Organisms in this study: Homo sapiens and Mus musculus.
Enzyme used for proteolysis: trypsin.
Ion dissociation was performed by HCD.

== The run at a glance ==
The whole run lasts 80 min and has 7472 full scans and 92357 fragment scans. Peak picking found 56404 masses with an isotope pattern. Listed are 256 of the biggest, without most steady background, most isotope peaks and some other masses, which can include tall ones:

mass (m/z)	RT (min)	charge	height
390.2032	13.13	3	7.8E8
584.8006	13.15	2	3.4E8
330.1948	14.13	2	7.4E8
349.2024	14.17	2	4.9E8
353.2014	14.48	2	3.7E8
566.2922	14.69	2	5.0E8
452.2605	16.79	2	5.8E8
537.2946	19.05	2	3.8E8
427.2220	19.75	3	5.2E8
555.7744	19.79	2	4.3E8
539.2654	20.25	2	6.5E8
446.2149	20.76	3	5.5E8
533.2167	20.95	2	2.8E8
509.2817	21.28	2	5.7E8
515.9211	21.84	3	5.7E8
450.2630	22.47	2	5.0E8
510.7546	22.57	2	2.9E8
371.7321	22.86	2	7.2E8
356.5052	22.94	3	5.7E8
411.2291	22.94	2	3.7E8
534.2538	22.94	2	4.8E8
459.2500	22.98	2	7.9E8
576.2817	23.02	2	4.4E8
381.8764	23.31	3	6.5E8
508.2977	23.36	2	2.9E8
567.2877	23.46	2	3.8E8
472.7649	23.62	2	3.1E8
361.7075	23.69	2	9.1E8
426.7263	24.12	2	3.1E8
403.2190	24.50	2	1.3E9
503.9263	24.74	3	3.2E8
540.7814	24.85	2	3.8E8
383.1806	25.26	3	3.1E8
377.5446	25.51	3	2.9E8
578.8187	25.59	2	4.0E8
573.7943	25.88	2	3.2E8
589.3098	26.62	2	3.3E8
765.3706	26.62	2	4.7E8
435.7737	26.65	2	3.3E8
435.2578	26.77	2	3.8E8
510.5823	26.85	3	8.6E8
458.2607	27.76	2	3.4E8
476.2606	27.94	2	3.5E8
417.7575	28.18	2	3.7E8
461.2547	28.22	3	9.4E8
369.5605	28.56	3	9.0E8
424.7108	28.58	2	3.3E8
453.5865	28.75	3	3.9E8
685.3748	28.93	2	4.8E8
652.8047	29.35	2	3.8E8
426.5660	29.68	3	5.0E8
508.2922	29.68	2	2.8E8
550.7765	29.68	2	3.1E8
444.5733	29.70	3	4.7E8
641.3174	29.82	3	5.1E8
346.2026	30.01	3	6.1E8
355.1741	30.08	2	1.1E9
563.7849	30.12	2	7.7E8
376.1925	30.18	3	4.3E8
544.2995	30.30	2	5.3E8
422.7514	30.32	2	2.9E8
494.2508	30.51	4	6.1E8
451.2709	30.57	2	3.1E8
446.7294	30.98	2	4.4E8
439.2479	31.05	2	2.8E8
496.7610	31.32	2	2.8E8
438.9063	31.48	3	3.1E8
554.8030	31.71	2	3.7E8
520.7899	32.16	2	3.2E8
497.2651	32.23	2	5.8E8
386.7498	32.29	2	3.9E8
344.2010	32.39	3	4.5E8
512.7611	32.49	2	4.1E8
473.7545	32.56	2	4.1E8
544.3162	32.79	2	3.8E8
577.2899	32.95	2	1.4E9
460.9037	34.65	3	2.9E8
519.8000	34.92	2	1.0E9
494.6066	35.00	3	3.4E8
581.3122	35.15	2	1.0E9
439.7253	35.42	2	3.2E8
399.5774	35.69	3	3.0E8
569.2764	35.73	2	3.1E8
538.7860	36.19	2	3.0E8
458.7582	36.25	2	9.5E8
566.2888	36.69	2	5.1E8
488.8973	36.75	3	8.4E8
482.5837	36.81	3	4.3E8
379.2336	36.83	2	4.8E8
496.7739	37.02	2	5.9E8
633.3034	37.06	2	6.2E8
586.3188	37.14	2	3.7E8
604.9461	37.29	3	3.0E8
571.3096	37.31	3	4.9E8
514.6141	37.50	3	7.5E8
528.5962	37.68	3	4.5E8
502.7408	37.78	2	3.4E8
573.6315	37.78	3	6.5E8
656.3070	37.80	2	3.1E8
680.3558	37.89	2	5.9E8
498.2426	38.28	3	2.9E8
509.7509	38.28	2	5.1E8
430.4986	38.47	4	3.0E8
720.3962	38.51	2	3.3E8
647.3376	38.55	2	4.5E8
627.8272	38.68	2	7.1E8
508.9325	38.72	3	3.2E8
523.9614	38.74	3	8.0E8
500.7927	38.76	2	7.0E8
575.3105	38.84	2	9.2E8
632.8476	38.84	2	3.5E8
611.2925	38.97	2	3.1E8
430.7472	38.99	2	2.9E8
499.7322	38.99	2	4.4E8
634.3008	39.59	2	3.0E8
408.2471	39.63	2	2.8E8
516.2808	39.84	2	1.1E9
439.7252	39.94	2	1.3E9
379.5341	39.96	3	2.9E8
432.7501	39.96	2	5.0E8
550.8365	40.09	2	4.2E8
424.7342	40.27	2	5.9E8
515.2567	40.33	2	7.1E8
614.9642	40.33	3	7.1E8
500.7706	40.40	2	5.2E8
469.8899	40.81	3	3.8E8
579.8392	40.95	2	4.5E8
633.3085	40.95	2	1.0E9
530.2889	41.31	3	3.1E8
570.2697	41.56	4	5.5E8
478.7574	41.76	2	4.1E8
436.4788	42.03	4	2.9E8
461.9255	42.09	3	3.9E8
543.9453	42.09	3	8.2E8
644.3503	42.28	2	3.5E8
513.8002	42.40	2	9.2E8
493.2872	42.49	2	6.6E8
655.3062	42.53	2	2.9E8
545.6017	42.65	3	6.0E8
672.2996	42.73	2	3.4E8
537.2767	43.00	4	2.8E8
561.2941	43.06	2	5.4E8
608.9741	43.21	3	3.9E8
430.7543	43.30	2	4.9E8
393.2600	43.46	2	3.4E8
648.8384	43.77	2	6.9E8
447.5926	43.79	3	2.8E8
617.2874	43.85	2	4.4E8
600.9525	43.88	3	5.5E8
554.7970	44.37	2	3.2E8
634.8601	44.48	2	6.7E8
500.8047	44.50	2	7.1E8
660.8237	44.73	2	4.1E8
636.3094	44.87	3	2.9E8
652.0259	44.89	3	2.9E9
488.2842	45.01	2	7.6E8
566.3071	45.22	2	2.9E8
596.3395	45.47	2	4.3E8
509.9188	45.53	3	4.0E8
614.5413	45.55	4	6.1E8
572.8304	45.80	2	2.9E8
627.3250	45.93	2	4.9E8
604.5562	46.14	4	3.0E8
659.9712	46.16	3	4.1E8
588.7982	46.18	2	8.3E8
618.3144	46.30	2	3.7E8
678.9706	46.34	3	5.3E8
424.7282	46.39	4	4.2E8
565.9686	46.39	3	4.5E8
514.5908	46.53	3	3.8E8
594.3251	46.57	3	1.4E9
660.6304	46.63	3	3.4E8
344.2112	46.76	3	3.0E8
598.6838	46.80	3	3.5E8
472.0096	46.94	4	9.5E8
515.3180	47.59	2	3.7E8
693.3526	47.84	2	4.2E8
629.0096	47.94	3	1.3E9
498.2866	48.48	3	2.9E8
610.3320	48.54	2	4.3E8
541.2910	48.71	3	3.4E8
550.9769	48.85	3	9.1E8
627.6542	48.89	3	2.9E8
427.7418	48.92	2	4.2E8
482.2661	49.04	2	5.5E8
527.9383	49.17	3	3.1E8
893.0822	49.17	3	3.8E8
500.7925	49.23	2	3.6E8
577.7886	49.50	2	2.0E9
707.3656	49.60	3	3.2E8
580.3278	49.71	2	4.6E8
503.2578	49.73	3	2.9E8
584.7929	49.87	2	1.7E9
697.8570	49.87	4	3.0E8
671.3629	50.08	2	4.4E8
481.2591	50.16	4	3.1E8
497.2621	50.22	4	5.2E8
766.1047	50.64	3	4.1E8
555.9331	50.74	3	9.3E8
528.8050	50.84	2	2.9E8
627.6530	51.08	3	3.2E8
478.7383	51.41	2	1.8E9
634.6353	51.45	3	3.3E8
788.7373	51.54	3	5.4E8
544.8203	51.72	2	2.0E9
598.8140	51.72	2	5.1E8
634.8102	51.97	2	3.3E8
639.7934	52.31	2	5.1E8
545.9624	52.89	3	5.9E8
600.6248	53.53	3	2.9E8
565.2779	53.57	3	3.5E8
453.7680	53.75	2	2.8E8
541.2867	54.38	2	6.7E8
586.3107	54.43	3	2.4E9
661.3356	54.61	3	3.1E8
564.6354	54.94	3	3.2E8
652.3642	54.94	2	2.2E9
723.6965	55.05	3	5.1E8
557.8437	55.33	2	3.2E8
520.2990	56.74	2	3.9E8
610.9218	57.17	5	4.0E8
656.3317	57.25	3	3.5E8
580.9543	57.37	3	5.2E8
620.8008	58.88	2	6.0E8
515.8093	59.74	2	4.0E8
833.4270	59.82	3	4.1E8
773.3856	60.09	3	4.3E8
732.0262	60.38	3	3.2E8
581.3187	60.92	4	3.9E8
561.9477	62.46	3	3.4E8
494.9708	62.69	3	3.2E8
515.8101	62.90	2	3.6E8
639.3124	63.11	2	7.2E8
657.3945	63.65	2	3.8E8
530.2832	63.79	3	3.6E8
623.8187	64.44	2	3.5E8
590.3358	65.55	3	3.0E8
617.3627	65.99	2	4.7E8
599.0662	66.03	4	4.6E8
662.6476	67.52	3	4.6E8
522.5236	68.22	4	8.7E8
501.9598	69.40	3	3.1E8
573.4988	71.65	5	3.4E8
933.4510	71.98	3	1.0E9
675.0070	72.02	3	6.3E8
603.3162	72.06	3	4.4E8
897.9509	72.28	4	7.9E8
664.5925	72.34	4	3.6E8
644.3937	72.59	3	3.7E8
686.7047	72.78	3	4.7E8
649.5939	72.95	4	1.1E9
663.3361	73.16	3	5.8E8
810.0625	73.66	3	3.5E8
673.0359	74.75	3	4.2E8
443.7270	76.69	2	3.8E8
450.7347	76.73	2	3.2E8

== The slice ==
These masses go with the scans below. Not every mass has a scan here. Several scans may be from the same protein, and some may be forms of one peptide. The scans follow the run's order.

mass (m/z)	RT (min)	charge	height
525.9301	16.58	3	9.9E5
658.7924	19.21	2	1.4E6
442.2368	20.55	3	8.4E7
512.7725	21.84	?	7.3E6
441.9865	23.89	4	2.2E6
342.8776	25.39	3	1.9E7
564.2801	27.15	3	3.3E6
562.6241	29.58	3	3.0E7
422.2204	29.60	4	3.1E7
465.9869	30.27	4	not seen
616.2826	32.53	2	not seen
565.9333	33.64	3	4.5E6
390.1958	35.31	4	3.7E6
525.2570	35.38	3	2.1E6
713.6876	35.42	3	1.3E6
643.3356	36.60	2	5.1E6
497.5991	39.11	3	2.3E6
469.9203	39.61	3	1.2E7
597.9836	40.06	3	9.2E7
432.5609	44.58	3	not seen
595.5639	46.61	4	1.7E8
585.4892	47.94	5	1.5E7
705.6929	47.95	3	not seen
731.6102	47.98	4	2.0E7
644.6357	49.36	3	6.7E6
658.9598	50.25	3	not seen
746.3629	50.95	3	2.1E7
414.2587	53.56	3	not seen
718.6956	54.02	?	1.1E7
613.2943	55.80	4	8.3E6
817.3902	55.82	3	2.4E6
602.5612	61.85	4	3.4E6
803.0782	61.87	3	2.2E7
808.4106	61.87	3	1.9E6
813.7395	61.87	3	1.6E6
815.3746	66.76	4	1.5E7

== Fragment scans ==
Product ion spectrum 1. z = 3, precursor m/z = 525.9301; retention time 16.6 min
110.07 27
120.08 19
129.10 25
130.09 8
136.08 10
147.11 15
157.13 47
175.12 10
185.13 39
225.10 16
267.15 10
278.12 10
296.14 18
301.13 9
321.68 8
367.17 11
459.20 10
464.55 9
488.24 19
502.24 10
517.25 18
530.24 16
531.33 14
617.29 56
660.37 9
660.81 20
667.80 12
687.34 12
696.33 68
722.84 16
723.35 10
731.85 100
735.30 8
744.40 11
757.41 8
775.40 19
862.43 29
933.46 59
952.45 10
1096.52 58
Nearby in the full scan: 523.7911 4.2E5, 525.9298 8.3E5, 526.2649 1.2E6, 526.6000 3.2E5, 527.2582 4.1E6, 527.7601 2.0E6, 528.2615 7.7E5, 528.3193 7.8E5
Proposed peptides:
1. LAASHYASDEVREK (0.99)
Interpreted peaks:
  731.85 y13(2+)
  696.33 y12(2+)
  933.46 y8
  1096.52 y9
  617.29 y10(2+)
  157.13 a2
  185.13 b2
  862.43 y7
  110.07 imm(H)
  129.10 y1-H2O
  660.81 y11(2+)
  488.24 y13(3+)
  775.40 y6
  296.14 internal ASH
  225.10 internal SH
  722.84 y13-H2O(2+)
  147.11 y1
  531.33 y4
  367.17 internal AASH
  136.08 imm(Y)
  278.12 internal ASH-H2O
  660.37 y5
  301.13 internal HY
  321.68 y5-H2O(2+)
  130.09 y1-NH3

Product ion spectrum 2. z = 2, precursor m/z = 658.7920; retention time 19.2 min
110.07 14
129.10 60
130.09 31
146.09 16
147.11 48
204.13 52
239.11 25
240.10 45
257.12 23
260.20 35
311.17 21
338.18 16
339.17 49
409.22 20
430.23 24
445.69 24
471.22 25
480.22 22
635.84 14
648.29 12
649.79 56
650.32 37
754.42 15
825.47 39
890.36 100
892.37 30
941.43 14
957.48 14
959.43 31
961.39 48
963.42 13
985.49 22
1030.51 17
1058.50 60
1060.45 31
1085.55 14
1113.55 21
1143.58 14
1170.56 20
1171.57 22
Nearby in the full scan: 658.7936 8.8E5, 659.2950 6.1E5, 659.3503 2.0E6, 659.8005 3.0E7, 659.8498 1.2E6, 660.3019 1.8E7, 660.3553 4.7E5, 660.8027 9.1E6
Proposed peptides:
1. QQVAPM[+15.9949]DDET[-18.0106]GK (0.15)
2. QQVAPM[+15.9949]D[-18.0106]DETGK (0.05)
3. QQVAPM[+15.9949]DD[-18.0106]ETGK (0.05)
4. QQVAPM[+15.9949]DDE[-18.0106]TGK (0.05)
5. other (0.70)
These differ only in where the modification sits.
Interpreted peaks (top candidate):
  890.36 y8
  129.10 y1-H2O
  649.79 prec-H2O(2+)
  204.13 y2
  339.17 b3-NH3
  961.39 y9
  147.11 y1
  240.10 b2-NH3
  1060.45 y10
  130.09 y1-NH3
  239.11 b2-H2O
  445.69 y8(2+)
  257.12 b2
  409.22 b4-H2O
  338.18 b3-H2O

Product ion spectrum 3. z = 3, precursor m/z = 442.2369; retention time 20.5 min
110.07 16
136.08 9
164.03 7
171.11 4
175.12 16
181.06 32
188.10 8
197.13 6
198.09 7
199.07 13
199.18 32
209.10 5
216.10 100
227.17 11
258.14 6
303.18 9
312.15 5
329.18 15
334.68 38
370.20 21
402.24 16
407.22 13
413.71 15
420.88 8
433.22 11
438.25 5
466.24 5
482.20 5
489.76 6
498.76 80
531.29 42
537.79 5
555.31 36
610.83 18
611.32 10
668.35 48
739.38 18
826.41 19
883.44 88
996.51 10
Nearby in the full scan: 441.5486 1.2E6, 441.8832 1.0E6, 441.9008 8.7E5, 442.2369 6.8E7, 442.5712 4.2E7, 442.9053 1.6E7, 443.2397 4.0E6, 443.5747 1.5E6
Proposed peptides:
1. SQLLGSAHEVQR (0.99)
Interpreted peaks:
  216.10 b2
  883.44 y8
  498.76 y9(2+)
  668.35 y5
  531.29 y4
  334.68 y5(2+)
  555.31 y10(2+)
  199.18 internal LL-CO
  370.20 y6(2+)
  826.41 y7
  610.83 y11-NH3(2+)
  739.38 y6
  402.24 y3
  175.12 y1
  110.07 imm(H)
  413.71 y7(2+)
  329.18 b3
  199.07 b2-NH3
  227.17 internal LL
  433.22 y8-H2O(2+)
  303.18 y2
  188.10 a2
  198.09 b2-H2O
  489.76 y9-H2O(2+)
  258.14 internal LGS
  209.10 internal AH
  312.15 b3-NH3
  171.11 internal LG

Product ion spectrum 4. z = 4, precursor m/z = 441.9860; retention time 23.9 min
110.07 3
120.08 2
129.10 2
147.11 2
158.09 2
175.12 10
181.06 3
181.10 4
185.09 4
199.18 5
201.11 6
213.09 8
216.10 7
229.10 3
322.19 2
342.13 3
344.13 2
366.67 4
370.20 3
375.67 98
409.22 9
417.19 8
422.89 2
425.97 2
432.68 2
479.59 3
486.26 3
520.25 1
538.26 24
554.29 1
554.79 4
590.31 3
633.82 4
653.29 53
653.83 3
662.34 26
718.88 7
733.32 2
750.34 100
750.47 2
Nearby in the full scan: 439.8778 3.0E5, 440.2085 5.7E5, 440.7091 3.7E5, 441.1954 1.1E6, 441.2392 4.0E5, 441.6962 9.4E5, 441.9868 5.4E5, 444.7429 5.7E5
Relative to scan 3, the neutral mass is about 440.23 Da heavier. The peaks in common include scan 3's b2 and y1. Moved by the same mass, divided by the ion's charge: scan 3's y5(2+) to 554.79 (y8(2+) here), y6(2+) to 590.31 (y9(2+) here), y7(2+) to 633.82 (y10(2+) here), y9(2+) to 718.88 (y12(2+) here).
Proposed peptides:
1. SQLLGSAHEVQRFHR (0.99)
Interpreted peaks:
  662.34 y11(2+)
  175.12 y1
  216.10 b2
  718.88 y12(2+)
  554.79 y8(2+)
  633.82 y10(2+)
  110.07 imm(H)
  479.59 y12(3+)
  486.26 y7(2+)
  590.31 y9(2+)
  370.20 y8(3+)
  653.83 y11-NH3(2+)
  120.08 imm(F)
  158.09 y1-NH3
  422.89 y10(3+)
Further peaks fit a co-eluting peptide: MPDESFR, charge 2, m/z 441.19; its peaks: b2 229.10, y2 322.19, b3 344.13, y3 409.22, y4 538.26, y5 653.29, y6 750.34

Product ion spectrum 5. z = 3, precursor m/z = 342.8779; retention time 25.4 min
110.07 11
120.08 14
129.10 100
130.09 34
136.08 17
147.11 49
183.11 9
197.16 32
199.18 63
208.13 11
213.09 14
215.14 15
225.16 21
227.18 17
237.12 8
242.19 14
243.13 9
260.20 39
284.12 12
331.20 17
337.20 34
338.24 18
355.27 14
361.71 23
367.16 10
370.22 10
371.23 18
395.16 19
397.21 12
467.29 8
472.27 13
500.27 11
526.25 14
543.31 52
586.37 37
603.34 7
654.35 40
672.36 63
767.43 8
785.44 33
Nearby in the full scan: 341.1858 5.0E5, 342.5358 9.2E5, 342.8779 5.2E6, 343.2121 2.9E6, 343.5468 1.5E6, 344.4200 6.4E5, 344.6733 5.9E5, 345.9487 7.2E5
Proposed peptides:
1. KLLEAT[-18.0106]ELK (0.55)
2. KLLEATE[-18.0106]LK (0.30)
These differ only in where the modification sits.
Interpreted peaks (top candidate):
  129.10 y1-H2O
  199.18 internal LL-CO
  672.36 y6
  543.31 y5
  147.11 y1
  654.35 y6-H2O
  260.20 y2
  337.20 prec-NH3(3+)
  130.09 y1-NH3
  785.44 y7
  225.16 b2-NH3
  371.23 y3-H2O
  338.24 b3-NH3
  227.18 internal LL
  215.14 internal LE-CO
  242.19 b2
  355.27 b3
  213.09 internal T[-18.0106]E
  472.27 y4
  284.12 internal EAT[-18.0106]
  397.21 internal LEAT[-18.0106]
  243.13 internal LE
  767.43 b7
  467.29 b4-NH3

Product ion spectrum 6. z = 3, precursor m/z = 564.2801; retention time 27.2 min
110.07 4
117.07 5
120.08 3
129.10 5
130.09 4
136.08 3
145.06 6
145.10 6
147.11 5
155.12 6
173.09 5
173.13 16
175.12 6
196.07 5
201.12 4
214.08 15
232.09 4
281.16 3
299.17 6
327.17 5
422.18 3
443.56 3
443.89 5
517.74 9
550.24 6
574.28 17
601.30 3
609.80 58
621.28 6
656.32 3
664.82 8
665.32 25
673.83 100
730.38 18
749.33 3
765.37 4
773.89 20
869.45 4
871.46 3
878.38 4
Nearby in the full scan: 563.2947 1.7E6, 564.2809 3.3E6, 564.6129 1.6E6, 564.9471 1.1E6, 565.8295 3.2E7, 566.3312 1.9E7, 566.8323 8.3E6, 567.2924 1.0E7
Proposed peptides:
1. GSSIQALREQAQSC[+57.0215]R (0.99)
Interpreted peaks:
  673.83 y11(2+)
  609.80 y10(2+)
  665.32 y11-NH3(2+)
  773.89 y13(2+)
  730.38 y12(2+)
  574.28 y9(2+)
  173.13 internal SI-CO
  214.08 b3-H2O
  517.74 y8(2+)
  664.82 y11-H2O(2+)
  621.28 y5
  175.12 y1
  145.06 b2
  550.24 y4
  117.07 a2
  327.17 b4-H2O
  878.38 y7
  765.37 y13-NH3(2+)
  201.12 internal SI
  232.09 b3
  601.30 y10-NH3(2+)
  749.33 y6
  422.18 y3

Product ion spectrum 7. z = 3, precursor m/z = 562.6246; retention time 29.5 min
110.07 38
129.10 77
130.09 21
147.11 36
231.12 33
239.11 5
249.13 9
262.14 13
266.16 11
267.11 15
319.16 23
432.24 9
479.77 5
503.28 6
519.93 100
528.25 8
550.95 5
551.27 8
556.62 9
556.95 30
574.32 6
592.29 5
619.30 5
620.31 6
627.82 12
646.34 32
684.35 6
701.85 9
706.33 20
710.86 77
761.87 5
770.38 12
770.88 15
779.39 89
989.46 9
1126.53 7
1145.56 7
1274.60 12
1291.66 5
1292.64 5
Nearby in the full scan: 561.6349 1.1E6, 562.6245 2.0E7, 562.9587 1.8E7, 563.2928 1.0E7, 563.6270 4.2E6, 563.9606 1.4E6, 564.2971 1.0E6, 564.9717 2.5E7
Proposed peptides:
1. KHEGFERDLAALGDK (0.99)
Interpreted peaks:
  519.93 y14(3+)
  779.39 y14(2+)
  710.86 y13(2+)
  129.10 y1-H2O
  110.07 imm(H)
  147.11 y1
  646.34 y12(2+)
  556.95 prec-NH3(3+)
  319.16 y3
  130.09 y1-NH3
  267.11 internal HE
  770.88 y14-NH3(2+)
  262.14 y2
  770.38 b14(2+)
  627.82 b11(2+)
  266.16 b2
  432.24 y4
  556.62 prec-H2O(3+)
  701.85 y13-H2O(2+)
  249.13 b2-NH3
  503.28 y5
  684.35 b12(2+)
  574.32 y6
  239.11 internal HE-CO
  1291.66 y12
  619.30 b11-NH3(2+)
  479.77 y9(2+)
  592.29 b10(2+)
  761.87 b14-NH3(2+)

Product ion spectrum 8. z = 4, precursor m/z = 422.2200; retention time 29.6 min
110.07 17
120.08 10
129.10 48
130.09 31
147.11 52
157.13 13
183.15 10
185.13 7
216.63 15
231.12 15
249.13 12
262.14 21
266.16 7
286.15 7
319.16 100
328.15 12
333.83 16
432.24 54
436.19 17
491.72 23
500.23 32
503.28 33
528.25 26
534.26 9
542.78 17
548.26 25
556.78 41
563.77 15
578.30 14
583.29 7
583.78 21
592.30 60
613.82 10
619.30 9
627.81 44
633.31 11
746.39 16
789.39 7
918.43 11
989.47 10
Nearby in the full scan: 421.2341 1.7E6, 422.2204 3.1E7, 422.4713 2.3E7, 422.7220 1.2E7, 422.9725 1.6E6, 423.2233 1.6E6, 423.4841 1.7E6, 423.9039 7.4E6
Same neutral mass as scan 7, in a different charge state and at about the same time. Recurring here: scan 7's b2, b10(2+), b11(2+), y1, y2, y3, y4 and y5.
Proposed peptides:
1. KHEGFERDLAALGDK (0.99)
Interpreted peaks:
  319.16 y3
  592.30 b10(2+)
  432.24 y4
  147.11 y1
  129.10 y1-H2O
  627.81 b11(2+)
  556.78 b9(2+)
  503.28 y5
  500.23 b8(2+)
  130.09 y1-NH3
  548.26 b9-NH3(2+)
  491.72 b8-NH3(2+)
  262.14 y2
  583.78 b10-NH3(2+)
  110.07 imm(H)
  333.83 b8(3+)
  216.63 y4(2+)
  157.13 internal LA-CO
  249.13 b2-NH3
  120.08 imm(F)
  619.30 b11-NH3(2+)
  266.16 b2
  583.29 b10-H2O(2+)
  286.15 internal ER
  185.13 internal LA

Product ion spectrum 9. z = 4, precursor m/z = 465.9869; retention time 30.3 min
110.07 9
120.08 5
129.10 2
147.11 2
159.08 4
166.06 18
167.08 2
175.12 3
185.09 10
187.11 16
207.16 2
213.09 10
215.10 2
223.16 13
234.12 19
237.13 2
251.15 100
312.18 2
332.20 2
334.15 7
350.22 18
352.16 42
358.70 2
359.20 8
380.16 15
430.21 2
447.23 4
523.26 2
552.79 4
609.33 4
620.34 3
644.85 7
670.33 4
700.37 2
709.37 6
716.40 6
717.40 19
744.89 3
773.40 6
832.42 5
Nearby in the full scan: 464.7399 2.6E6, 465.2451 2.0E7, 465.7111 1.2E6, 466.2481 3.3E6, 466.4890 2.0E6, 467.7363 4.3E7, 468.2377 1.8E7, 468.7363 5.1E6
Proposed peptides:
1. DVTGAEALLERHQEHR (0.99)
Interpreted peaks:
  187.11 a2
  110.07 imm(H)
  644.85 y10(2+)
  709.37 y11(2+)
  773.40 y13(2+)
  552.79 y8(2+)
  609.33 y9(2+)
  744.89 y12(2+)
  175.12 y1
  215.10 b2
  700.37 y11-H2O(2+)
  312.18 y2

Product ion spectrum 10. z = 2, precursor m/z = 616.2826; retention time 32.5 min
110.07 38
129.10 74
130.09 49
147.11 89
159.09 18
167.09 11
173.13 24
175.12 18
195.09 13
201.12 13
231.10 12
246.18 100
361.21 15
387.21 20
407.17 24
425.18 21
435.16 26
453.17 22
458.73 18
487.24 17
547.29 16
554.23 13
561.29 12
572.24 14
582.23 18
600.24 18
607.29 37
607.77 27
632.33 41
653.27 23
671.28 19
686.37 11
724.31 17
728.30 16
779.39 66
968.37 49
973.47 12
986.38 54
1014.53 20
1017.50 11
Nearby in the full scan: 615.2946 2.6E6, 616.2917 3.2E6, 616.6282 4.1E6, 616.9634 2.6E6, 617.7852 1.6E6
Proposed peptides:
1. EEGHFAAEDVK (0.99)
Interpreted peaks:
  246.18 y2
  147.11 y1
  129.10 y1-H2O
  779.39 y7
  986.38 b9
  130.09 y1-NH3
  968.37 b9-H2O
  632.33 y6
  110.07 imm(H)
  607.77 prec-NH3(2+)
  435.16 b4-H2O
  653.27 b6-H2O
  453.17 b4
  425.18 a4
  671.28 b6
  600.24 b5
  582.23 b5-H2O
  458.73 y8(2+)
  487.24 y9(2+)
  724.31 b7-H2O
  361.21 y3
  195.09 internal GH
  973.47 y9
  231.10 a2
  561.29 y5
  167.09 internal GH-CO

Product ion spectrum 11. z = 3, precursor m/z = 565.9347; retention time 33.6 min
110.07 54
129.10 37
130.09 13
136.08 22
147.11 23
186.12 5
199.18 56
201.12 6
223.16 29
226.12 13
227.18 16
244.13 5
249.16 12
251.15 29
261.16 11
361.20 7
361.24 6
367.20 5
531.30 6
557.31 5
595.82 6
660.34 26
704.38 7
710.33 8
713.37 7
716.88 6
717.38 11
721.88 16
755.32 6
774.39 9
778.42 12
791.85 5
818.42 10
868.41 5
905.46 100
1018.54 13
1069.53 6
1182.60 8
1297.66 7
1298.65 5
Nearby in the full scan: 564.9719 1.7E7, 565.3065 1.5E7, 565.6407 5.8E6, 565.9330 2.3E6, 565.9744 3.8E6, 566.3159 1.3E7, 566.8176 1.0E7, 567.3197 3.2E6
Proposed peptides:
1. LYEVEGHLASDDYGK (0.90)
Interpreted peaks:
  110.07 imm(H)
  129.10 y1-H2O
  147.11 y1
  136.08 imm(Y)
  130.09 y1-NH3
  249.16 a2
  710.33 y13(2+)
  755.32 y7
  791.85 y14(2+)
  868.41 y8
  367.20 y3
  186.12 y2-H2O

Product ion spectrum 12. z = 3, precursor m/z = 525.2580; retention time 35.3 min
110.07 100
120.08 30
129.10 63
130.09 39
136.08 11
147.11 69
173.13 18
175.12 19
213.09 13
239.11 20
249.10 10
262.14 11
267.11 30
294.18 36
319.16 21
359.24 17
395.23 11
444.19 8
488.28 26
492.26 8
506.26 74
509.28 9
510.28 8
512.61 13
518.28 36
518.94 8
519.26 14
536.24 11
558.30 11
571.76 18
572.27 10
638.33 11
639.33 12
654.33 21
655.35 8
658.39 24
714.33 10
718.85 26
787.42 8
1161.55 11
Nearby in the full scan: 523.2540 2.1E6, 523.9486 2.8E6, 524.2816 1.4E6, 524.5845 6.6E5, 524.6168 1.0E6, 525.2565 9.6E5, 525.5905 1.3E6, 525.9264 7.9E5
Proposed peptides: no peptide assigned

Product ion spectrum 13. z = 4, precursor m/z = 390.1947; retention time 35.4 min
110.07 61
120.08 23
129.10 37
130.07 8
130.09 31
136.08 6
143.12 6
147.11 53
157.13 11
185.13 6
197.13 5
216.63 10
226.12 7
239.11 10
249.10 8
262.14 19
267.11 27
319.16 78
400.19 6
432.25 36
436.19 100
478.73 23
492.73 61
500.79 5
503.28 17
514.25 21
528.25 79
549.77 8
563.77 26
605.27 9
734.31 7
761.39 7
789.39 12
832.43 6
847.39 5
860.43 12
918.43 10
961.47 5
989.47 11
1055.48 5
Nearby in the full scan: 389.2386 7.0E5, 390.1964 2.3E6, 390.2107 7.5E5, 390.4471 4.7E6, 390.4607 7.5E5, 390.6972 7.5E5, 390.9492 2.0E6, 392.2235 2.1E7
Compared with scan 8, this peptide measures about 128.10 Da lighter. Shared peaks include scan 8's y1, y2, y3, y4, y4(2+) and y5. Shifted by that mass, divided by the ion's charge: that scan's b8(2+) to 436.19 (b7(2+) here), b9(2+) to 492.73 (b8(2+) here), b10(2+) to 528.25 (b9(2+) here), b11(2+) to 563.77 (b10(2+) here).
Proposed peptides:
1. HEGFERDLAALGDK (0.99)
Interpreted peaks:
  436.19 b7(2+)
  528.25 b9(2+)
  319.16 y3
  110.07 imm(H)
  492.73 b8(2+)
  147.11 y1
  129.10 y1-H2O
  432.25 y4
  130.09 y1-NH3
  267.11 b2
  563.77 b10(2+)
  120.08 imm(F)
  262.14 y2
  503.28 y5
  157.13 internal LA-CO
  239.11 a2
  216.63 y4(2+)
  249.10 b2-H2O
  185.13 internal LA
  1055.48 b9

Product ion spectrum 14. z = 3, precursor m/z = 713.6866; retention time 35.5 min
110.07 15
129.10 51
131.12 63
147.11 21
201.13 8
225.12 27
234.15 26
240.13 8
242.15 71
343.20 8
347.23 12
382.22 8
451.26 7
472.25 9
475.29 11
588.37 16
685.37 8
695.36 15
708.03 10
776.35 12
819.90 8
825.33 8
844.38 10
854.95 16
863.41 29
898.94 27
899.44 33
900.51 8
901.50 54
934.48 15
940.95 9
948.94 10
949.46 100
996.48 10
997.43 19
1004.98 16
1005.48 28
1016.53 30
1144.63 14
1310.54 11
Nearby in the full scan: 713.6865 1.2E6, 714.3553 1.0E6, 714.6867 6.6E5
Proposed peptides:
1. LQTASDESYKDPTN[+0.9840]IQLSK (0.95)
Interpreted peaks:
  949.46 y17(2+)
  242.15 b2
  901.50 y8
  129.10 y1-H2O
  899.44 y16(2+) M+1
  1016.53 y9
  863.41 y15(2+)
  1005.48 y18-NH3(2+) M+1
  225.12 b2-NH3
  898.94 y16(2+)
  234.15 y2
  147.11 y1
  1004.98 y18-NH3(2+)
  588.37 y5
  1144.63 y10
  347.23 y3
  776.35 b14(2+)
  475.29 y4
  940.95 y17-NH3(2+)
  343.20 b3
  819.90 y14(2+)
  201.13 internal LS
  451.26 y8(2+)

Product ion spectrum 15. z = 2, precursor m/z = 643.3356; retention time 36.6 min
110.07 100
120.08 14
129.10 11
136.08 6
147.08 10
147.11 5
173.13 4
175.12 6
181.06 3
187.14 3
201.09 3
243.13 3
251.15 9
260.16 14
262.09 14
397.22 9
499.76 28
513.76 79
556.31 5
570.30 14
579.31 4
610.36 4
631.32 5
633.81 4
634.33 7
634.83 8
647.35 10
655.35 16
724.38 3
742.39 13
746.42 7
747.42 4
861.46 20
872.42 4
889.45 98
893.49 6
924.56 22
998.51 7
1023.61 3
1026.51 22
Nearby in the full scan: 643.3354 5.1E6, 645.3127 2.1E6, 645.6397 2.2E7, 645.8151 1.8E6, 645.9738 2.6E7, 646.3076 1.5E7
Proposed peptides:
1. RAQLADSFHLQ (0.99)
Interpreted peaks:
  110.07 imm(H)
  889.45 b8
  513.76 b9(2+)
  1026.51 b9
  861.46 a8
  655.35 b6
  120.08 imm(F)
  260.16 y2
  570.30 b10(2+)
  742.39 b7
  147.08 y1
  397.22 y3
  251.15 internal HL
  634.83 prec-NH3(2+)
  998.51 a9
  634.33 prec-H2O(2+)
  631.32 y5
  872.42 b8-NH3
  724.38 b7-H2O
  243.13 y2-NH3

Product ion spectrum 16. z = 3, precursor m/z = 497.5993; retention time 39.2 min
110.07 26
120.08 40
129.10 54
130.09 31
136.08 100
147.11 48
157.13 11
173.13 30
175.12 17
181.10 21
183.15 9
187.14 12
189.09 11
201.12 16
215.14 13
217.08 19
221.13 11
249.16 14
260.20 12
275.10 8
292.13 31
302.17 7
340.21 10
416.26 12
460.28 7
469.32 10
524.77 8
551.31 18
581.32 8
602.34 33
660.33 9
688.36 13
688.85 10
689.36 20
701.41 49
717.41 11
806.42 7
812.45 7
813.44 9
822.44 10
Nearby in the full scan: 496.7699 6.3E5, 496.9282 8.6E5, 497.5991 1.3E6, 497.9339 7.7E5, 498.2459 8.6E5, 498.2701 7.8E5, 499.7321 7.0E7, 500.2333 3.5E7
Proposed peptides:
1. LSELNQKW[+31.9898]EALK (0.90)
Interpreted peaks:
  129.10 y1-H2O
  147.11 y1
  130.09 y1-NH3
  173.13 a2
  689.36 y11(2+)
  201.12 b2
  260.20 y2
  660.33 y5-H2O
  813.44 b7
  581.32 y9(2+)
  524.77 y8(2+)
  302.17 a3
  460.28 y4

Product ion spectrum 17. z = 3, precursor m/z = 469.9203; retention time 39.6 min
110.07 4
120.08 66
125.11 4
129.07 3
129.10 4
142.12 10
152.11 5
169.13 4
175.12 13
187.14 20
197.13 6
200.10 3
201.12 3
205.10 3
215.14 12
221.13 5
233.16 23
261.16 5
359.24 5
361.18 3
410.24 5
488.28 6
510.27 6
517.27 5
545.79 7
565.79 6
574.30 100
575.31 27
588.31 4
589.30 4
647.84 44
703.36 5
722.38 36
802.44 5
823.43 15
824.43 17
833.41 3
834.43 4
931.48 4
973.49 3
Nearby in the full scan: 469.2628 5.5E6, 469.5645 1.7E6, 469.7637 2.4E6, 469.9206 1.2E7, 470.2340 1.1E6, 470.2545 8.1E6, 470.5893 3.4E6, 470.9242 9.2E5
Proposed peptides:
1. LFGAAEVQRFNR (0.99)
Interpreted peaks:
  574.30 y10(2+)
  120.08 imm(F)
  647.84 y11(2+)
  233.16 a2
  175.12 y1
  545.79 y9(2+)
  565.79 y10-NH3(2+)
  510.27 y8(2+)
  261.16 b2
  410.24 y6(2+)
  703.36 y5-NH3
  589.30 b6
  931.48 y7-NH3
  205.10 internal FG
  129.07 internal GA
  200.10 internal GAA
Further peaks fit a co-eluting peptide: LTFSEAIR, charge 2, m/z 468.76; its peaks: b2 215.14, y3 359.24, y4 488.28, y5 575.31, y6 722.38, y7 823.43

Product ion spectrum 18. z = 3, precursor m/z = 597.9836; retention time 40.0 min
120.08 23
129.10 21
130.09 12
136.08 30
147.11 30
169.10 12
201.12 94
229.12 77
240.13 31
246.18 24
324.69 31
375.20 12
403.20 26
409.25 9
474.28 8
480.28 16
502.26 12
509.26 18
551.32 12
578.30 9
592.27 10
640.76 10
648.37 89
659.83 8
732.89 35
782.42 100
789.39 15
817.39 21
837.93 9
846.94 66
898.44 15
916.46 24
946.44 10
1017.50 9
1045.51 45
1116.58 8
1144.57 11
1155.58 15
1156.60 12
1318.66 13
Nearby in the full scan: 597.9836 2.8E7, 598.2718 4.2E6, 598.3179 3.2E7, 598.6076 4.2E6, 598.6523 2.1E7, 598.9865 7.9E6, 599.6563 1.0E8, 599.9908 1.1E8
Proposed peptides:
1. VEVNDRQGFVPAAYVK (0.99)
Interpreted peaks:
  782.42 y14(2+)
  201.12 a2
  648.37 y6
  229.12 b2
  846.94 y15(2+)
  1045.51 b9
  732.89 y13(2+)
  324.69 y6(2+)
  240.13 internal PAA
  136.08 imm(Y)
  147.11 y1
  403.20 internal PAAY
  246.18 y2
  120.08 imm(F)
  129.10 y1-H2O
  480.28 y4
  898.44 b8
  551.32 y5
  502.26 internal PAAYV
  169.10 internal PA
  130.09 y1-NH3
  1144.57 b10
  837.93 y15-H2O(2+)
  1017.50 a9
  1116.58 a10

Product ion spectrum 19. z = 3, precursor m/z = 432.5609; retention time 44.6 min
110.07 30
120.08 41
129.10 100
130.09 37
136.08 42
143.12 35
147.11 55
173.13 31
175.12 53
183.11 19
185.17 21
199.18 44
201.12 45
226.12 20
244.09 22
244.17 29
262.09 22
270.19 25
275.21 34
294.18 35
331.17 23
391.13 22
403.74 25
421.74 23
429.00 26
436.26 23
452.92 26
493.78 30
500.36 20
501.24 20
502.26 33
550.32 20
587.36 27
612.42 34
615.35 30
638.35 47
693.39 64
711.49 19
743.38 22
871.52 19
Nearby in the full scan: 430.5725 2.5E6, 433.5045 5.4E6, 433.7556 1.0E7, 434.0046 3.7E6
Proposed peptides:
1. M[+15.9949]NEVISLW[+31.9898]KK (0.85)
2. other (0.15)
Interpreted peaks:
  129.10 y1-H2O
  693.39 y5
  147.11 y1
  130.09 y1-NH3
  275.21 y2
  403.74 y6(2+)
  262.09 b2
  391.13 b3

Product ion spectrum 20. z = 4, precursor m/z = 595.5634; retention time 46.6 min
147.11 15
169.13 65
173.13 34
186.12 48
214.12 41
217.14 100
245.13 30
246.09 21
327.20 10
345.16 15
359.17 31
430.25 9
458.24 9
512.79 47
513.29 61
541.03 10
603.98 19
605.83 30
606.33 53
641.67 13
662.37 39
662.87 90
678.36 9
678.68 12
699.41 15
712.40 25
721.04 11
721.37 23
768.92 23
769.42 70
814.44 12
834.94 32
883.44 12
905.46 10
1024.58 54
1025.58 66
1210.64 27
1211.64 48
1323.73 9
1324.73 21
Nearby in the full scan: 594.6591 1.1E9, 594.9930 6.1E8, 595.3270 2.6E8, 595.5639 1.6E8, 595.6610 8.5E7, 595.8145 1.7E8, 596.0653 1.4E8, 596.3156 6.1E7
Proposed peptides:
1. SLQQLAEERSQLLGSAHEVQR (0.60)
2. other (0.40)
Interpreted peaks:
  173.13 a2
  721.37 y6-H2O
  603.98 y16(3+)
  641.67 y17(3+)
  883.44 y8
  905.46 y16(2+)
Further peaks fit a co-eluting peptide: IMNVIGEPIDERGPIK, charge 3, m/z 594.33; its peaks: y1 147.11, b2 245.13, b3 359.17, b4 458.24, y6 699.41, y7 814.44, y9 1024.58, y11 1210.64, y12 1323.73

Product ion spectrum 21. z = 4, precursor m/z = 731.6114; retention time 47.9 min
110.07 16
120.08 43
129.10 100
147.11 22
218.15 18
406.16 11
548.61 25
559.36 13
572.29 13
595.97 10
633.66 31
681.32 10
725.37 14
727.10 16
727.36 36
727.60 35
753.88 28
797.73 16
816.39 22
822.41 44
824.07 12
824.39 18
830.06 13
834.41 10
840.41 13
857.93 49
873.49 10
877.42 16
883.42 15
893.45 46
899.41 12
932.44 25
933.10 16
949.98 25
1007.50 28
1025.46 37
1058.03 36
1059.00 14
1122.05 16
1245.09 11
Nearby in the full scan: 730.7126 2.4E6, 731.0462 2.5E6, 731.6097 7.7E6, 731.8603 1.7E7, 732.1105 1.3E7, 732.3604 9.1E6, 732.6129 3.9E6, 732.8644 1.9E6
Proposed peptides:
1. KFEEFQTDLAAHEERVNEVSQFAAK (0.99)
Interpreted peaks:
  129.10 y1-H2O
  857.93 y15(2+)
  893.45 y16(2+)
  822.41 y14(2+)
  120.08 imm(F)
  1025.46 b8
  1058.03 y19(2+)
  727.36 prec-NH3(4+)
  727.60 prec-NH3(4+) M+1
  633.66 y17(3+)
  753.88 y13(2+)
  1007.50 y18(2+)
  949.98 y17(2+)
  548.61 y14(3+)
  932.44 y24(3+)
  147.11 y1
  218.15 y2
  110.07 imm(H)
  1122.05 y20(2+)
  727.10 prec-H2O(4+)
  883.42 y23(3+)
  830.06 b21(3+)
  840.41 y22(3+)
  572.29 y15(3+)
  406.16 internal FEE
  595.97 y16(3+)
  681.32 b5

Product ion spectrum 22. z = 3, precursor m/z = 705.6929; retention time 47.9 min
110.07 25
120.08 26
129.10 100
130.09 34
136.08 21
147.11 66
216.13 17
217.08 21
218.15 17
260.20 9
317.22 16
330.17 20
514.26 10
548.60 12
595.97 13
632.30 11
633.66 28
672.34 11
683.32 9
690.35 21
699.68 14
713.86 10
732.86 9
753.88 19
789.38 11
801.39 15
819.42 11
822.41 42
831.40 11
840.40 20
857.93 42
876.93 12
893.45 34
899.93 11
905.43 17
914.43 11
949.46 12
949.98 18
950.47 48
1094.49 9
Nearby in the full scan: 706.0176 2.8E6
Compared with scan 21, this peptide measures about 808.36 Da lighter. The peaks in common include scan 21's y1, y2, y13(2+), y14(2+), y15(2+), y16(2+), y16(3+) and y17(3+).
Proposed peptides:
1. TDLAAHEERVNEVSQFAAK (0.90)
Interpreted peaks:
  129.10 y1-H2O
  147.11 y1
  857.93 y15(2+)
  822.41 y14(2+)
  893.45 y16(2+)
  130.09 y1-NH3
  633.66 y17(3+)
  120.08 imm(F)
  110.07 imm(H)
  217.08 b2
  840.40 b15(2+)
  330.17 b3
  753.88 y13(2+)
  905.43 b16-NH3(2+)
  218.15 y2
  699.68 prec-H2O(3+)
  595.97 y16(3+)
  949.46 b17(2+)
  831.40 b15-H2O(2+)
  514.26 internal EERV
  683.32 b12(2+)
  732.86 b13(2+)

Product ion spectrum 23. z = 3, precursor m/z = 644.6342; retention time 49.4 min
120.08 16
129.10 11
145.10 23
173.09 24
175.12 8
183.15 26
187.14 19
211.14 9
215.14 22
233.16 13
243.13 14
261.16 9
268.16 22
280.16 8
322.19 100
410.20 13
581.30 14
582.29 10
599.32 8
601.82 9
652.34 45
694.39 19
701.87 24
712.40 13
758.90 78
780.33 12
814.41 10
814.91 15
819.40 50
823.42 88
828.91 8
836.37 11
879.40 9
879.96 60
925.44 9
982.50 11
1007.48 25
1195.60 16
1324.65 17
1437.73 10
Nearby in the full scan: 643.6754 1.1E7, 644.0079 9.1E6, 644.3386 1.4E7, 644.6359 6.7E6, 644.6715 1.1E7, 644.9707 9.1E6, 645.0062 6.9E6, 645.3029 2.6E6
Proposed peptides:
1. LFYRDTEQVDNWMSK (0.80)
2. other (0.20)
Interpreted peaks:
  1007.48 y8
  120.08 imm(F)
  233.16 a2
  780.33 y6
  836.37 y13(2+)
  129.10 y1-H2O
  261.16 b2
  925.44 b7
  879.40 y7

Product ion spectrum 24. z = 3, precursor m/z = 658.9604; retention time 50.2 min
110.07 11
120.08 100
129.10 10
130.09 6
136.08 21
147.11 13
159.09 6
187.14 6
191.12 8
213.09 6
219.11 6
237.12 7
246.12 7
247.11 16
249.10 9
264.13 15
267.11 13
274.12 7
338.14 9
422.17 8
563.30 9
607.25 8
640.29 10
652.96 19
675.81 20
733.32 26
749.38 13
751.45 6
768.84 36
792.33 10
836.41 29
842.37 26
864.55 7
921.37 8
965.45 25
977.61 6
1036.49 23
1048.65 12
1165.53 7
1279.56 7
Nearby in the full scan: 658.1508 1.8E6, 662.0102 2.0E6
Proposed peptides:
1. QYFADANEAESWMREK (0.99)
Interpreted peaks:
  120.08 imm(F)
  768.84 y13(2+)
  836.41 y6
  733.32 y12(2+)
  842.37 y14(2+)
  965.45 y7
  1036.49 y8
  136.08 imm(Y)
  675.81 y11(2+)
  652.96 prec-H2O(3+)
  264.13 a2
  749.38 y5
  147.11 y1
  129.10 y1-H2O
  640.29 y10(2+)
  792.33 b7-H2O
  563.30 y4
  422.17 b3-NH3
  607.25 b5-H2O
  191.12 internal FA-CO
  921.37 b8-H2O
  1165.53 y9
  274.12 b2-H2O
  1279.56 y10
  159.09 imm(W)
  130.09 y1-NH3
  219.11 internal FA

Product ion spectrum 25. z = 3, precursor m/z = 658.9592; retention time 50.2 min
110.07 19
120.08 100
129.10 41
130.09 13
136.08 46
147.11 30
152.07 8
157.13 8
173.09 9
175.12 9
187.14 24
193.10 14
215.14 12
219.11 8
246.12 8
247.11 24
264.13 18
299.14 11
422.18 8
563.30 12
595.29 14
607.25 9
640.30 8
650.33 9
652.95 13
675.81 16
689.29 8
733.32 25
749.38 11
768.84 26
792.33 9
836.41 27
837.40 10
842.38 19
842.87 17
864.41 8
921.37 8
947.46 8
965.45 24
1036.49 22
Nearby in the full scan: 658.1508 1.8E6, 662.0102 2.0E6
The same precursor as scan 24 and at about the same time. The peaks in common include scan 24's y6, y7, y8, y10(2+), y11(2+), y12(2+), y13(2+) and y14(2+).
Proposed peptides:
1. QYFADANEAESWMREK (0.99)
Interpreted peaks:
  120.08 imm(F)
  136.08 imm(Y)
  129.10 y1-H2O
  147.11 y1
  836.41 y6
  768.84 y13(2+)
  733.32 y12(2+)
  965.45 y7
  1036.49 y8
  842.38 y14(2+)
  264.13 a2
  675.81 y11(2+)
  652.95 prec-H2O(3+)
  130.09 y1-NH3
  563.30 y4
  749.38 y5
  792.33 b7-H2O
  607.25 b5-H2O
  422.18 b3-NH3
  219.11 internal FA
  640.30 y10(2+)
  921.37 b8-H2O

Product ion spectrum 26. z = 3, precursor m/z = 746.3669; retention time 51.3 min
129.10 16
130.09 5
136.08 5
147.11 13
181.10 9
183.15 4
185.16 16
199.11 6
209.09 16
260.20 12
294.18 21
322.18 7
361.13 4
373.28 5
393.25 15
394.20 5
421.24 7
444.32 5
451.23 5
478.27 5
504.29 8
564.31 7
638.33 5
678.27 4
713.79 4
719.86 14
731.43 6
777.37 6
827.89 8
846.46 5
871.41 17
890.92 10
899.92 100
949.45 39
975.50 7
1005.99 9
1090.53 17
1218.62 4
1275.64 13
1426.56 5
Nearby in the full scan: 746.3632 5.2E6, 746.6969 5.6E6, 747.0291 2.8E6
Proposed peptides:
1. EPIVGSTDYGKDEDSAEALLK (0.99)
Interpreted peaks:
  899.92 y17(2+)
  949.45 y18(2+)
  871.41 y16(2+)
  1090.53 y10
  209.09 b2-H2O
  129.10 y1-H2O
  719.86 y13(2+)
  147.11 y1
  1275.64 y12
  260.20 y2
  890.92 y17-H2O(2+)
  1005.99 y19(2+)
  827.89 y15(2+)
  421.24 b4-H2O
  322.18 b3-H2O
  975.50 y9
  731.43 y7
  199.11 a2
  777.37 y14(2+)
  846.46 y8
  444.32 y4
  478.27 b5-H2O
  638.33 y12(2+)
  136.08 imm(Y)
  373.28 y3
  130.09 y1-NH3
  1218.62 y11
  361.13 internal GSTD

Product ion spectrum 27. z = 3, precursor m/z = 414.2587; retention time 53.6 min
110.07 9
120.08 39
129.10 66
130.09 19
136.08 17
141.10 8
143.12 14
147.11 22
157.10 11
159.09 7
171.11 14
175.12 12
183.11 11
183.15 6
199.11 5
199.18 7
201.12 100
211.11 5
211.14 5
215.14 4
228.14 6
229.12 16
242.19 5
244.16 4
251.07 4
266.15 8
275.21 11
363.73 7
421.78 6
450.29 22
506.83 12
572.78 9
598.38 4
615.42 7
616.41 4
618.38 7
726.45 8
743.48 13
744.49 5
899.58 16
Proposed peptides:
1. DLIGVQNLLKK (0.99)
Interpreted peaks:
  201.12 a2
  129.10 y1-H2O
  450.29 y8(2+)
  147.11 y1
  130.09 y1-NH3
  229.12 b2
  171.11 internal IG
  143.12 internal IG-CO
  743.48 y6
  506.83 y9(2+)
  157.10 internal GV
  275.21 y2
  726.45 y6-NH3
  615.42 y5
  363.73 y6-NH3(2+)
  421.78 y7(2+)
  228.14 internal VQ
  242.19 internal LK
  211.11 b2-H2O

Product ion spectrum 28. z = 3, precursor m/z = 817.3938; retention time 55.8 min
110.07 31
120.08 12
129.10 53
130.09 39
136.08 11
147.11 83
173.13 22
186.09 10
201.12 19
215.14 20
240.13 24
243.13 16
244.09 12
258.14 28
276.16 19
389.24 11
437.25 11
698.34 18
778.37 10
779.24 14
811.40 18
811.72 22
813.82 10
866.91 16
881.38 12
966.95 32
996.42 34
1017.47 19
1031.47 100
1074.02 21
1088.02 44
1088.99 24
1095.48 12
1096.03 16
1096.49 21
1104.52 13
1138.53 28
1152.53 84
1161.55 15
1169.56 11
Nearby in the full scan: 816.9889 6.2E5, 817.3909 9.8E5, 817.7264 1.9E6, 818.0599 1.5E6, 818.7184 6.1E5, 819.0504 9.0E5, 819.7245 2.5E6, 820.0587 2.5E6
Proposed peptides:
1. LEDSYRFQFFQRDAEELEK (0.90)
Interpreted peaks:
  1031.47 b16(2+)
  1152.53 b18(2+)
  147.11 y1
  129.10 y1-H2O
  1088.02 b17(2+)
  130.09 y1-NH3
  966.95 b15(2+)
  258.14 y2-H2O
  811.72 prec-NH3(3+)
  215.14 a2
  276.16 y2
  811.40 prec-H2O(3+)
  698.34 y16(3+)
  866.91 b13(2+)
  243.13 b2
  1104.52 y17(2+)
  120.08 imm(F)
  136.08 imm(Y)
  389.24 y3

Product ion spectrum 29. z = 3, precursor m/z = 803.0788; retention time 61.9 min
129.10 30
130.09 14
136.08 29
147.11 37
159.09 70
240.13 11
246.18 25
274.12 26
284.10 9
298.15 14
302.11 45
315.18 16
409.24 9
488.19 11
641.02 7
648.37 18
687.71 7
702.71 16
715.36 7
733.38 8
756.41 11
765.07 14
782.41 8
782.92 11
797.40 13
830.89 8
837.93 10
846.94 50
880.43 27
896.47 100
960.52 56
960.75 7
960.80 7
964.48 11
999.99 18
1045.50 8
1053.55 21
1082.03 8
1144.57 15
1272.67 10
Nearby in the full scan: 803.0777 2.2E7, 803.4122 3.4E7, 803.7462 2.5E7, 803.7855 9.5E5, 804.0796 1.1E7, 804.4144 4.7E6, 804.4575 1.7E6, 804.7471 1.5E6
Against scan 18, this peptide measures about 615.29 Da heavier. The peaks in common include that scan's y1, y2, y6, y14(2+) and y15(2+).
Proposed peptides:
1. DWWKVEVNDRQGFVPAAYVK (0.99)
Interpreted peaks:
  896.47 y16(2+)
  159.09 imm(W)
  960.52 y17(2+)
  846.94 y15(2+)
  302.11 b2
  147.11 y1
  129.10 y1-H2O
  136.08 imm(Y)
  880.43 b14(2+)
  274.12 a2
  246.18 y2
  1053.55 y18(2+)
  648.37 y6
  999.99 b17(2+)
  702.71 y18(3+)
  315.18 internal WK
  130.09 y1-NH3
  797.40 prec-NH3(3+)
  964.48 b16(2+)
  240.13 internal PAA
  488.19 b3
  837.93 y15-H2O(2+)
  284.10 b2-H2O
  409.24 y3
  830.89 b13(2+)
  782.41 y14(2+)
  715.36 b5

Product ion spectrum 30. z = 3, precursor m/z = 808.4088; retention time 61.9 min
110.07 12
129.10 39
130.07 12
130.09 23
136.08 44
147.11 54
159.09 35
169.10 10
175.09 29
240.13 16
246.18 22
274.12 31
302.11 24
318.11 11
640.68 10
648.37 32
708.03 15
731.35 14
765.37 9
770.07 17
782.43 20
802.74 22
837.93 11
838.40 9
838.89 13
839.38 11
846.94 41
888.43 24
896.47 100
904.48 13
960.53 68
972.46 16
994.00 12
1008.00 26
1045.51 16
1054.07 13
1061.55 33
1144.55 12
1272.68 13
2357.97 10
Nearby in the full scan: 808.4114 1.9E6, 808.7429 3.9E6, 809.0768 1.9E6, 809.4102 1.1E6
Relative to scan 29, the neutral mass is about 15.99 Da heavier. The peaks in common include that scan's b2, y1, y2, y6, y15(2+), y16(2+) and y17(2+). Moved by the same mass, divided by the ion's charge: scan 29's b5 to 731.35, b13(2+) to 838.89, b14(2+) to 888.43, b16(2+) to 972.46, b17(2+) to 1008.00.
Proposed peptides:
1. DWW[+15.9949]KVEVNDRQGFVPAAYVK (0.70)
2. other (0.30)
Interpreted peaks:
  896.47 y16(2+)
  960.53 y17(2+)
  147.11 y1
  136.08 imm(Y)
  846.94 y15(2+)
  129.10 y1-H2O
  159.09 imm(W)
  1061.55 y18(2+)
  648.37 y6
  274.12 a2
  1008.00 b17(2+)
  302.11 b2
  888.43 b14(2+)
  130.09 y1-NH3
  802.74 prec-NH3(3+)
  246.18 y2
  782.43 y14(2+)
  972.46 b16(2+)
  731.35 b5
  838.89 b13(2+)
  837.93 y15-H2O(2+)
  169.10 internal PA
  765.37 b12(2+)

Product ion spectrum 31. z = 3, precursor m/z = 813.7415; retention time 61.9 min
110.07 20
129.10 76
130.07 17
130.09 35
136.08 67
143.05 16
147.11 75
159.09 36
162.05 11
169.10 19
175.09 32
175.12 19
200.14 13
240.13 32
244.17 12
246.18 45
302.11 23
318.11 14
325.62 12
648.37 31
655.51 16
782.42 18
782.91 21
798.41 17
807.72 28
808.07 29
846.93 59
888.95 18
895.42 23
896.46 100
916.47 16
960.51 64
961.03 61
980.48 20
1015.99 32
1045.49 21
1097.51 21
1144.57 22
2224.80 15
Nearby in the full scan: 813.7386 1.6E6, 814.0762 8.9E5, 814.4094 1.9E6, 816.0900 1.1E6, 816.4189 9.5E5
Against scan 29, this peptide measures about 31.99 Da heavier. The peaks in common include scan 29's b2, y1, y2, y6, y14(2+), y15(2+), y16(2+) and y17(2+). Shifted by that mass, divided by the ion's charge: scan 29's b16(2+) to 980.48, b17(2+) to 1015.99.
Proposed peptides:
1. DWW[+31.9898]KVEVNDRQGFVPAAYVK (0.85)
2. other (0.15)
Interpreted peaks:
  896.46 y16(2+)
  129.10 y1-H2O
  147.11 y1
  136.08 imm(Y)
  960.51 y17(2+)
  846.93 y15(2+)
  246.18 y2
  159.09 imm(W)
  130.09 y1-NH3
  240.13 internal PAA
  1015.99 b17(2+)
  648.37 y6
  808.07 prec-NH3(3+)
  807.72 prec-H2O(3+)
  302.11 b2
  1097.51 b18(2+)
  782.91 y14(2+) M+1
  980.48 b16(2+)
  169.10 internal PA
  782.42 y14(2+)

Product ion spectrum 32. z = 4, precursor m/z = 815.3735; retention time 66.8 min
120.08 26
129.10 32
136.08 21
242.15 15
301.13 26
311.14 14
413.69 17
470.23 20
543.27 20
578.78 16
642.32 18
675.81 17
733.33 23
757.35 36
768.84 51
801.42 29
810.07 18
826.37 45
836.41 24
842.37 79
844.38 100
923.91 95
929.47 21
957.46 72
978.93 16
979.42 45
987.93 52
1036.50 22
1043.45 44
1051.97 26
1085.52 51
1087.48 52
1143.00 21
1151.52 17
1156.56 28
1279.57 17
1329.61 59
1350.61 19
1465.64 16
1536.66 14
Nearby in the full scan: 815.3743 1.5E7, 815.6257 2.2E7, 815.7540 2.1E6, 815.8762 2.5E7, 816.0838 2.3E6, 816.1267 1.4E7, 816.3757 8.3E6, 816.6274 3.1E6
Compared with scan 24, this peptide measures about 1283.61 Da heavier. The peaks in common include that scan's y6, y8, y10, y11(2+), y12(2+), y13(2+) and y14(2+).
Proposed peptides:
1. RQDLEDSLQAQQYFADANEAESWMREK (0.99)
Interpreted peaks:
  844.38 b7
  923.91 y15(2+)
  842.37 y14(2+)
  957.46 b8
  987.93 y16(2+)
  1087.48 y18(2+)
  768.84 y13(2+)
  1085.52 b9
  826.37 b7-H2O
  979.42 y16-NH3(2+)
  1043.45 y17-NH3(2+)
  757.35 b6
  129.10 y1-H2O
  1156.56 b10
  1051.97 y17(2+)
  120.08 imm(F)
  836.41 y6
  733.33 y12(2+)
  1036.50 y8
  136.08 imm(Y)
  929.47 a8
  1143.00 y19-NH3(2+)
  470.23 b8-H2O(2+)
  543.27 b9(2+)
  1350.61 y11
  642.32 b5
  1151.52 y19(2+)
  1279.57 y10
  675.81 y11(2+)
  413.69 b7-H2O(2+)
  978.93 y16-H2O(2+)
  578.78 b10(2+)
  1465.64 y12
  242.15 internal LQ
  1536.66 y13
  311.14 internal YF

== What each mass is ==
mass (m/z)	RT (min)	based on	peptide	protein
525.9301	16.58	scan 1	LAASHYASDEVREK	Sptan1
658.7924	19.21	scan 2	QQVAPM[+15.9949]DDET[-18.0106]GK (only a guess)	Sptan1, if the peptide is right
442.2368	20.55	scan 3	SQLLGSAHEVQR	Sptan1
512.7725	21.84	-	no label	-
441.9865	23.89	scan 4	SQLLGSAHEVQRFHR	Sptan1
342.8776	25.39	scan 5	KLLEAT[-18.0106]ELK (site uncertain)	Sptan1
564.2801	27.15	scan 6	GSSIQALREQAQSC[+57.0215]R	Sptan1
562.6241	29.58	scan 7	KHEGFERDLAALGDK	Sptan1
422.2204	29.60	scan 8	KHEGFERDLAALGDK	Sptan1
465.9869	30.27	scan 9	DVTGAEALLERHQEHR	Sptan1
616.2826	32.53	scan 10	EEGHFAAEDVK	Sptan1
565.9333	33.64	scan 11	LYEVEGHLASDDYGK	Sptan1
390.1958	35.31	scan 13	HEGFERDLAALGDK	Sptan1
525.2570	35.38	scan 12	no label	-
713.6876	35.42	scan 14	LQTASDESYKDPTN[+0.9840]IQLSK	a variant or close relative of Sptan1
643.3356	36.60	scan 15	RAQLADSFHLQ	Sptan1
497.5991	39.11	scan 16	LSELNQKW[+31.9898]EALK	Sptan1
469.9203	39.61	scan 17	LFGAAEVQRFNR	Sptan1
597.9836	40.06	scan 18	VEVNDRQGFVPAAYVK	Sptan1
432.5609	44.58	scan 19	M[+15.9949]NEVISLW[+31.9898]KK	Sptan1
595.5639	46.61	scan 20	SLQQLAEERSQLLGSAHEVQR (uncertain)	Sptan1, if the peptide is right
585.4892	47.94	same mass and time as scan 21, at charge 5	KFEEFQTDLAAHEERVNEVSQFAAK	Sptan1
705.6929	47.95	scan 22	TDLAAHEERVNEVSQFAAK	Sptan1
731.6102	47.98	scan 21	KFEEFQTDLAAHEERVNEVSQFAAK	Sptan1
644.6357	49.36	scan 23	LFYRDTEQVDNWMSK (uncertain)	Sptan1, if the peptide is right
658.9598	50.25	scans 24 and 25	QYFADANEAESWMREK	Sptan1
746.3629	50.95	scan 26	EPIVGSTDYGKDEDSAEALLK	Sptan1
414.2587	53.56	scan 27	DLIGVQNLLKK	Sptan1
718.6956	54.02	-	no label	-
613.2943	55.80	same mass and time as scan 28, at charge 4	LEDSYRFQFFQRDAEELEK	Sptan1
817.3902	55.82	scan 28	LEDSYRFQFFQRDAEELEK	Sptan1
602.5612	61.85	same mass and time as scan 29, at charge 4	DWWKVEVNDRQGFVPAAYVK	Sptan1
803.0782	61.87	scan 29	DWWKVEVNDRQGFVPAAYVK	Sptan1
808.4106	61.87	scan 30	DWW[+15.9949]KVEVNDRQGFVPAAYVK (uncertain)	Sptan1, if the peptide is right
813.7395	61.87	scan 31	DWW[+31.9898]KVEVNDRQGFVPAAYVK	Sptan1
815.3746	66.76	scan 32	RQDLEDSLQAQQYFADANEAESWMREK	Sptan1

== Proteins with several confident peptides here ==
- Scans 1, 3, 4, 5, 6, 7, 8, 9, 10, 11, 13, 14, 15, 16, 17, 18, 19, 21, 22, 24, 25, 26, 27, 28, 29, 31 and 32: 24 peptides of Spectrin alpha chain, non-erythrocytic 1 (Sptan1, P16546) or of its close relatives. Scans 2, 20, 23 and 30 may belong here too.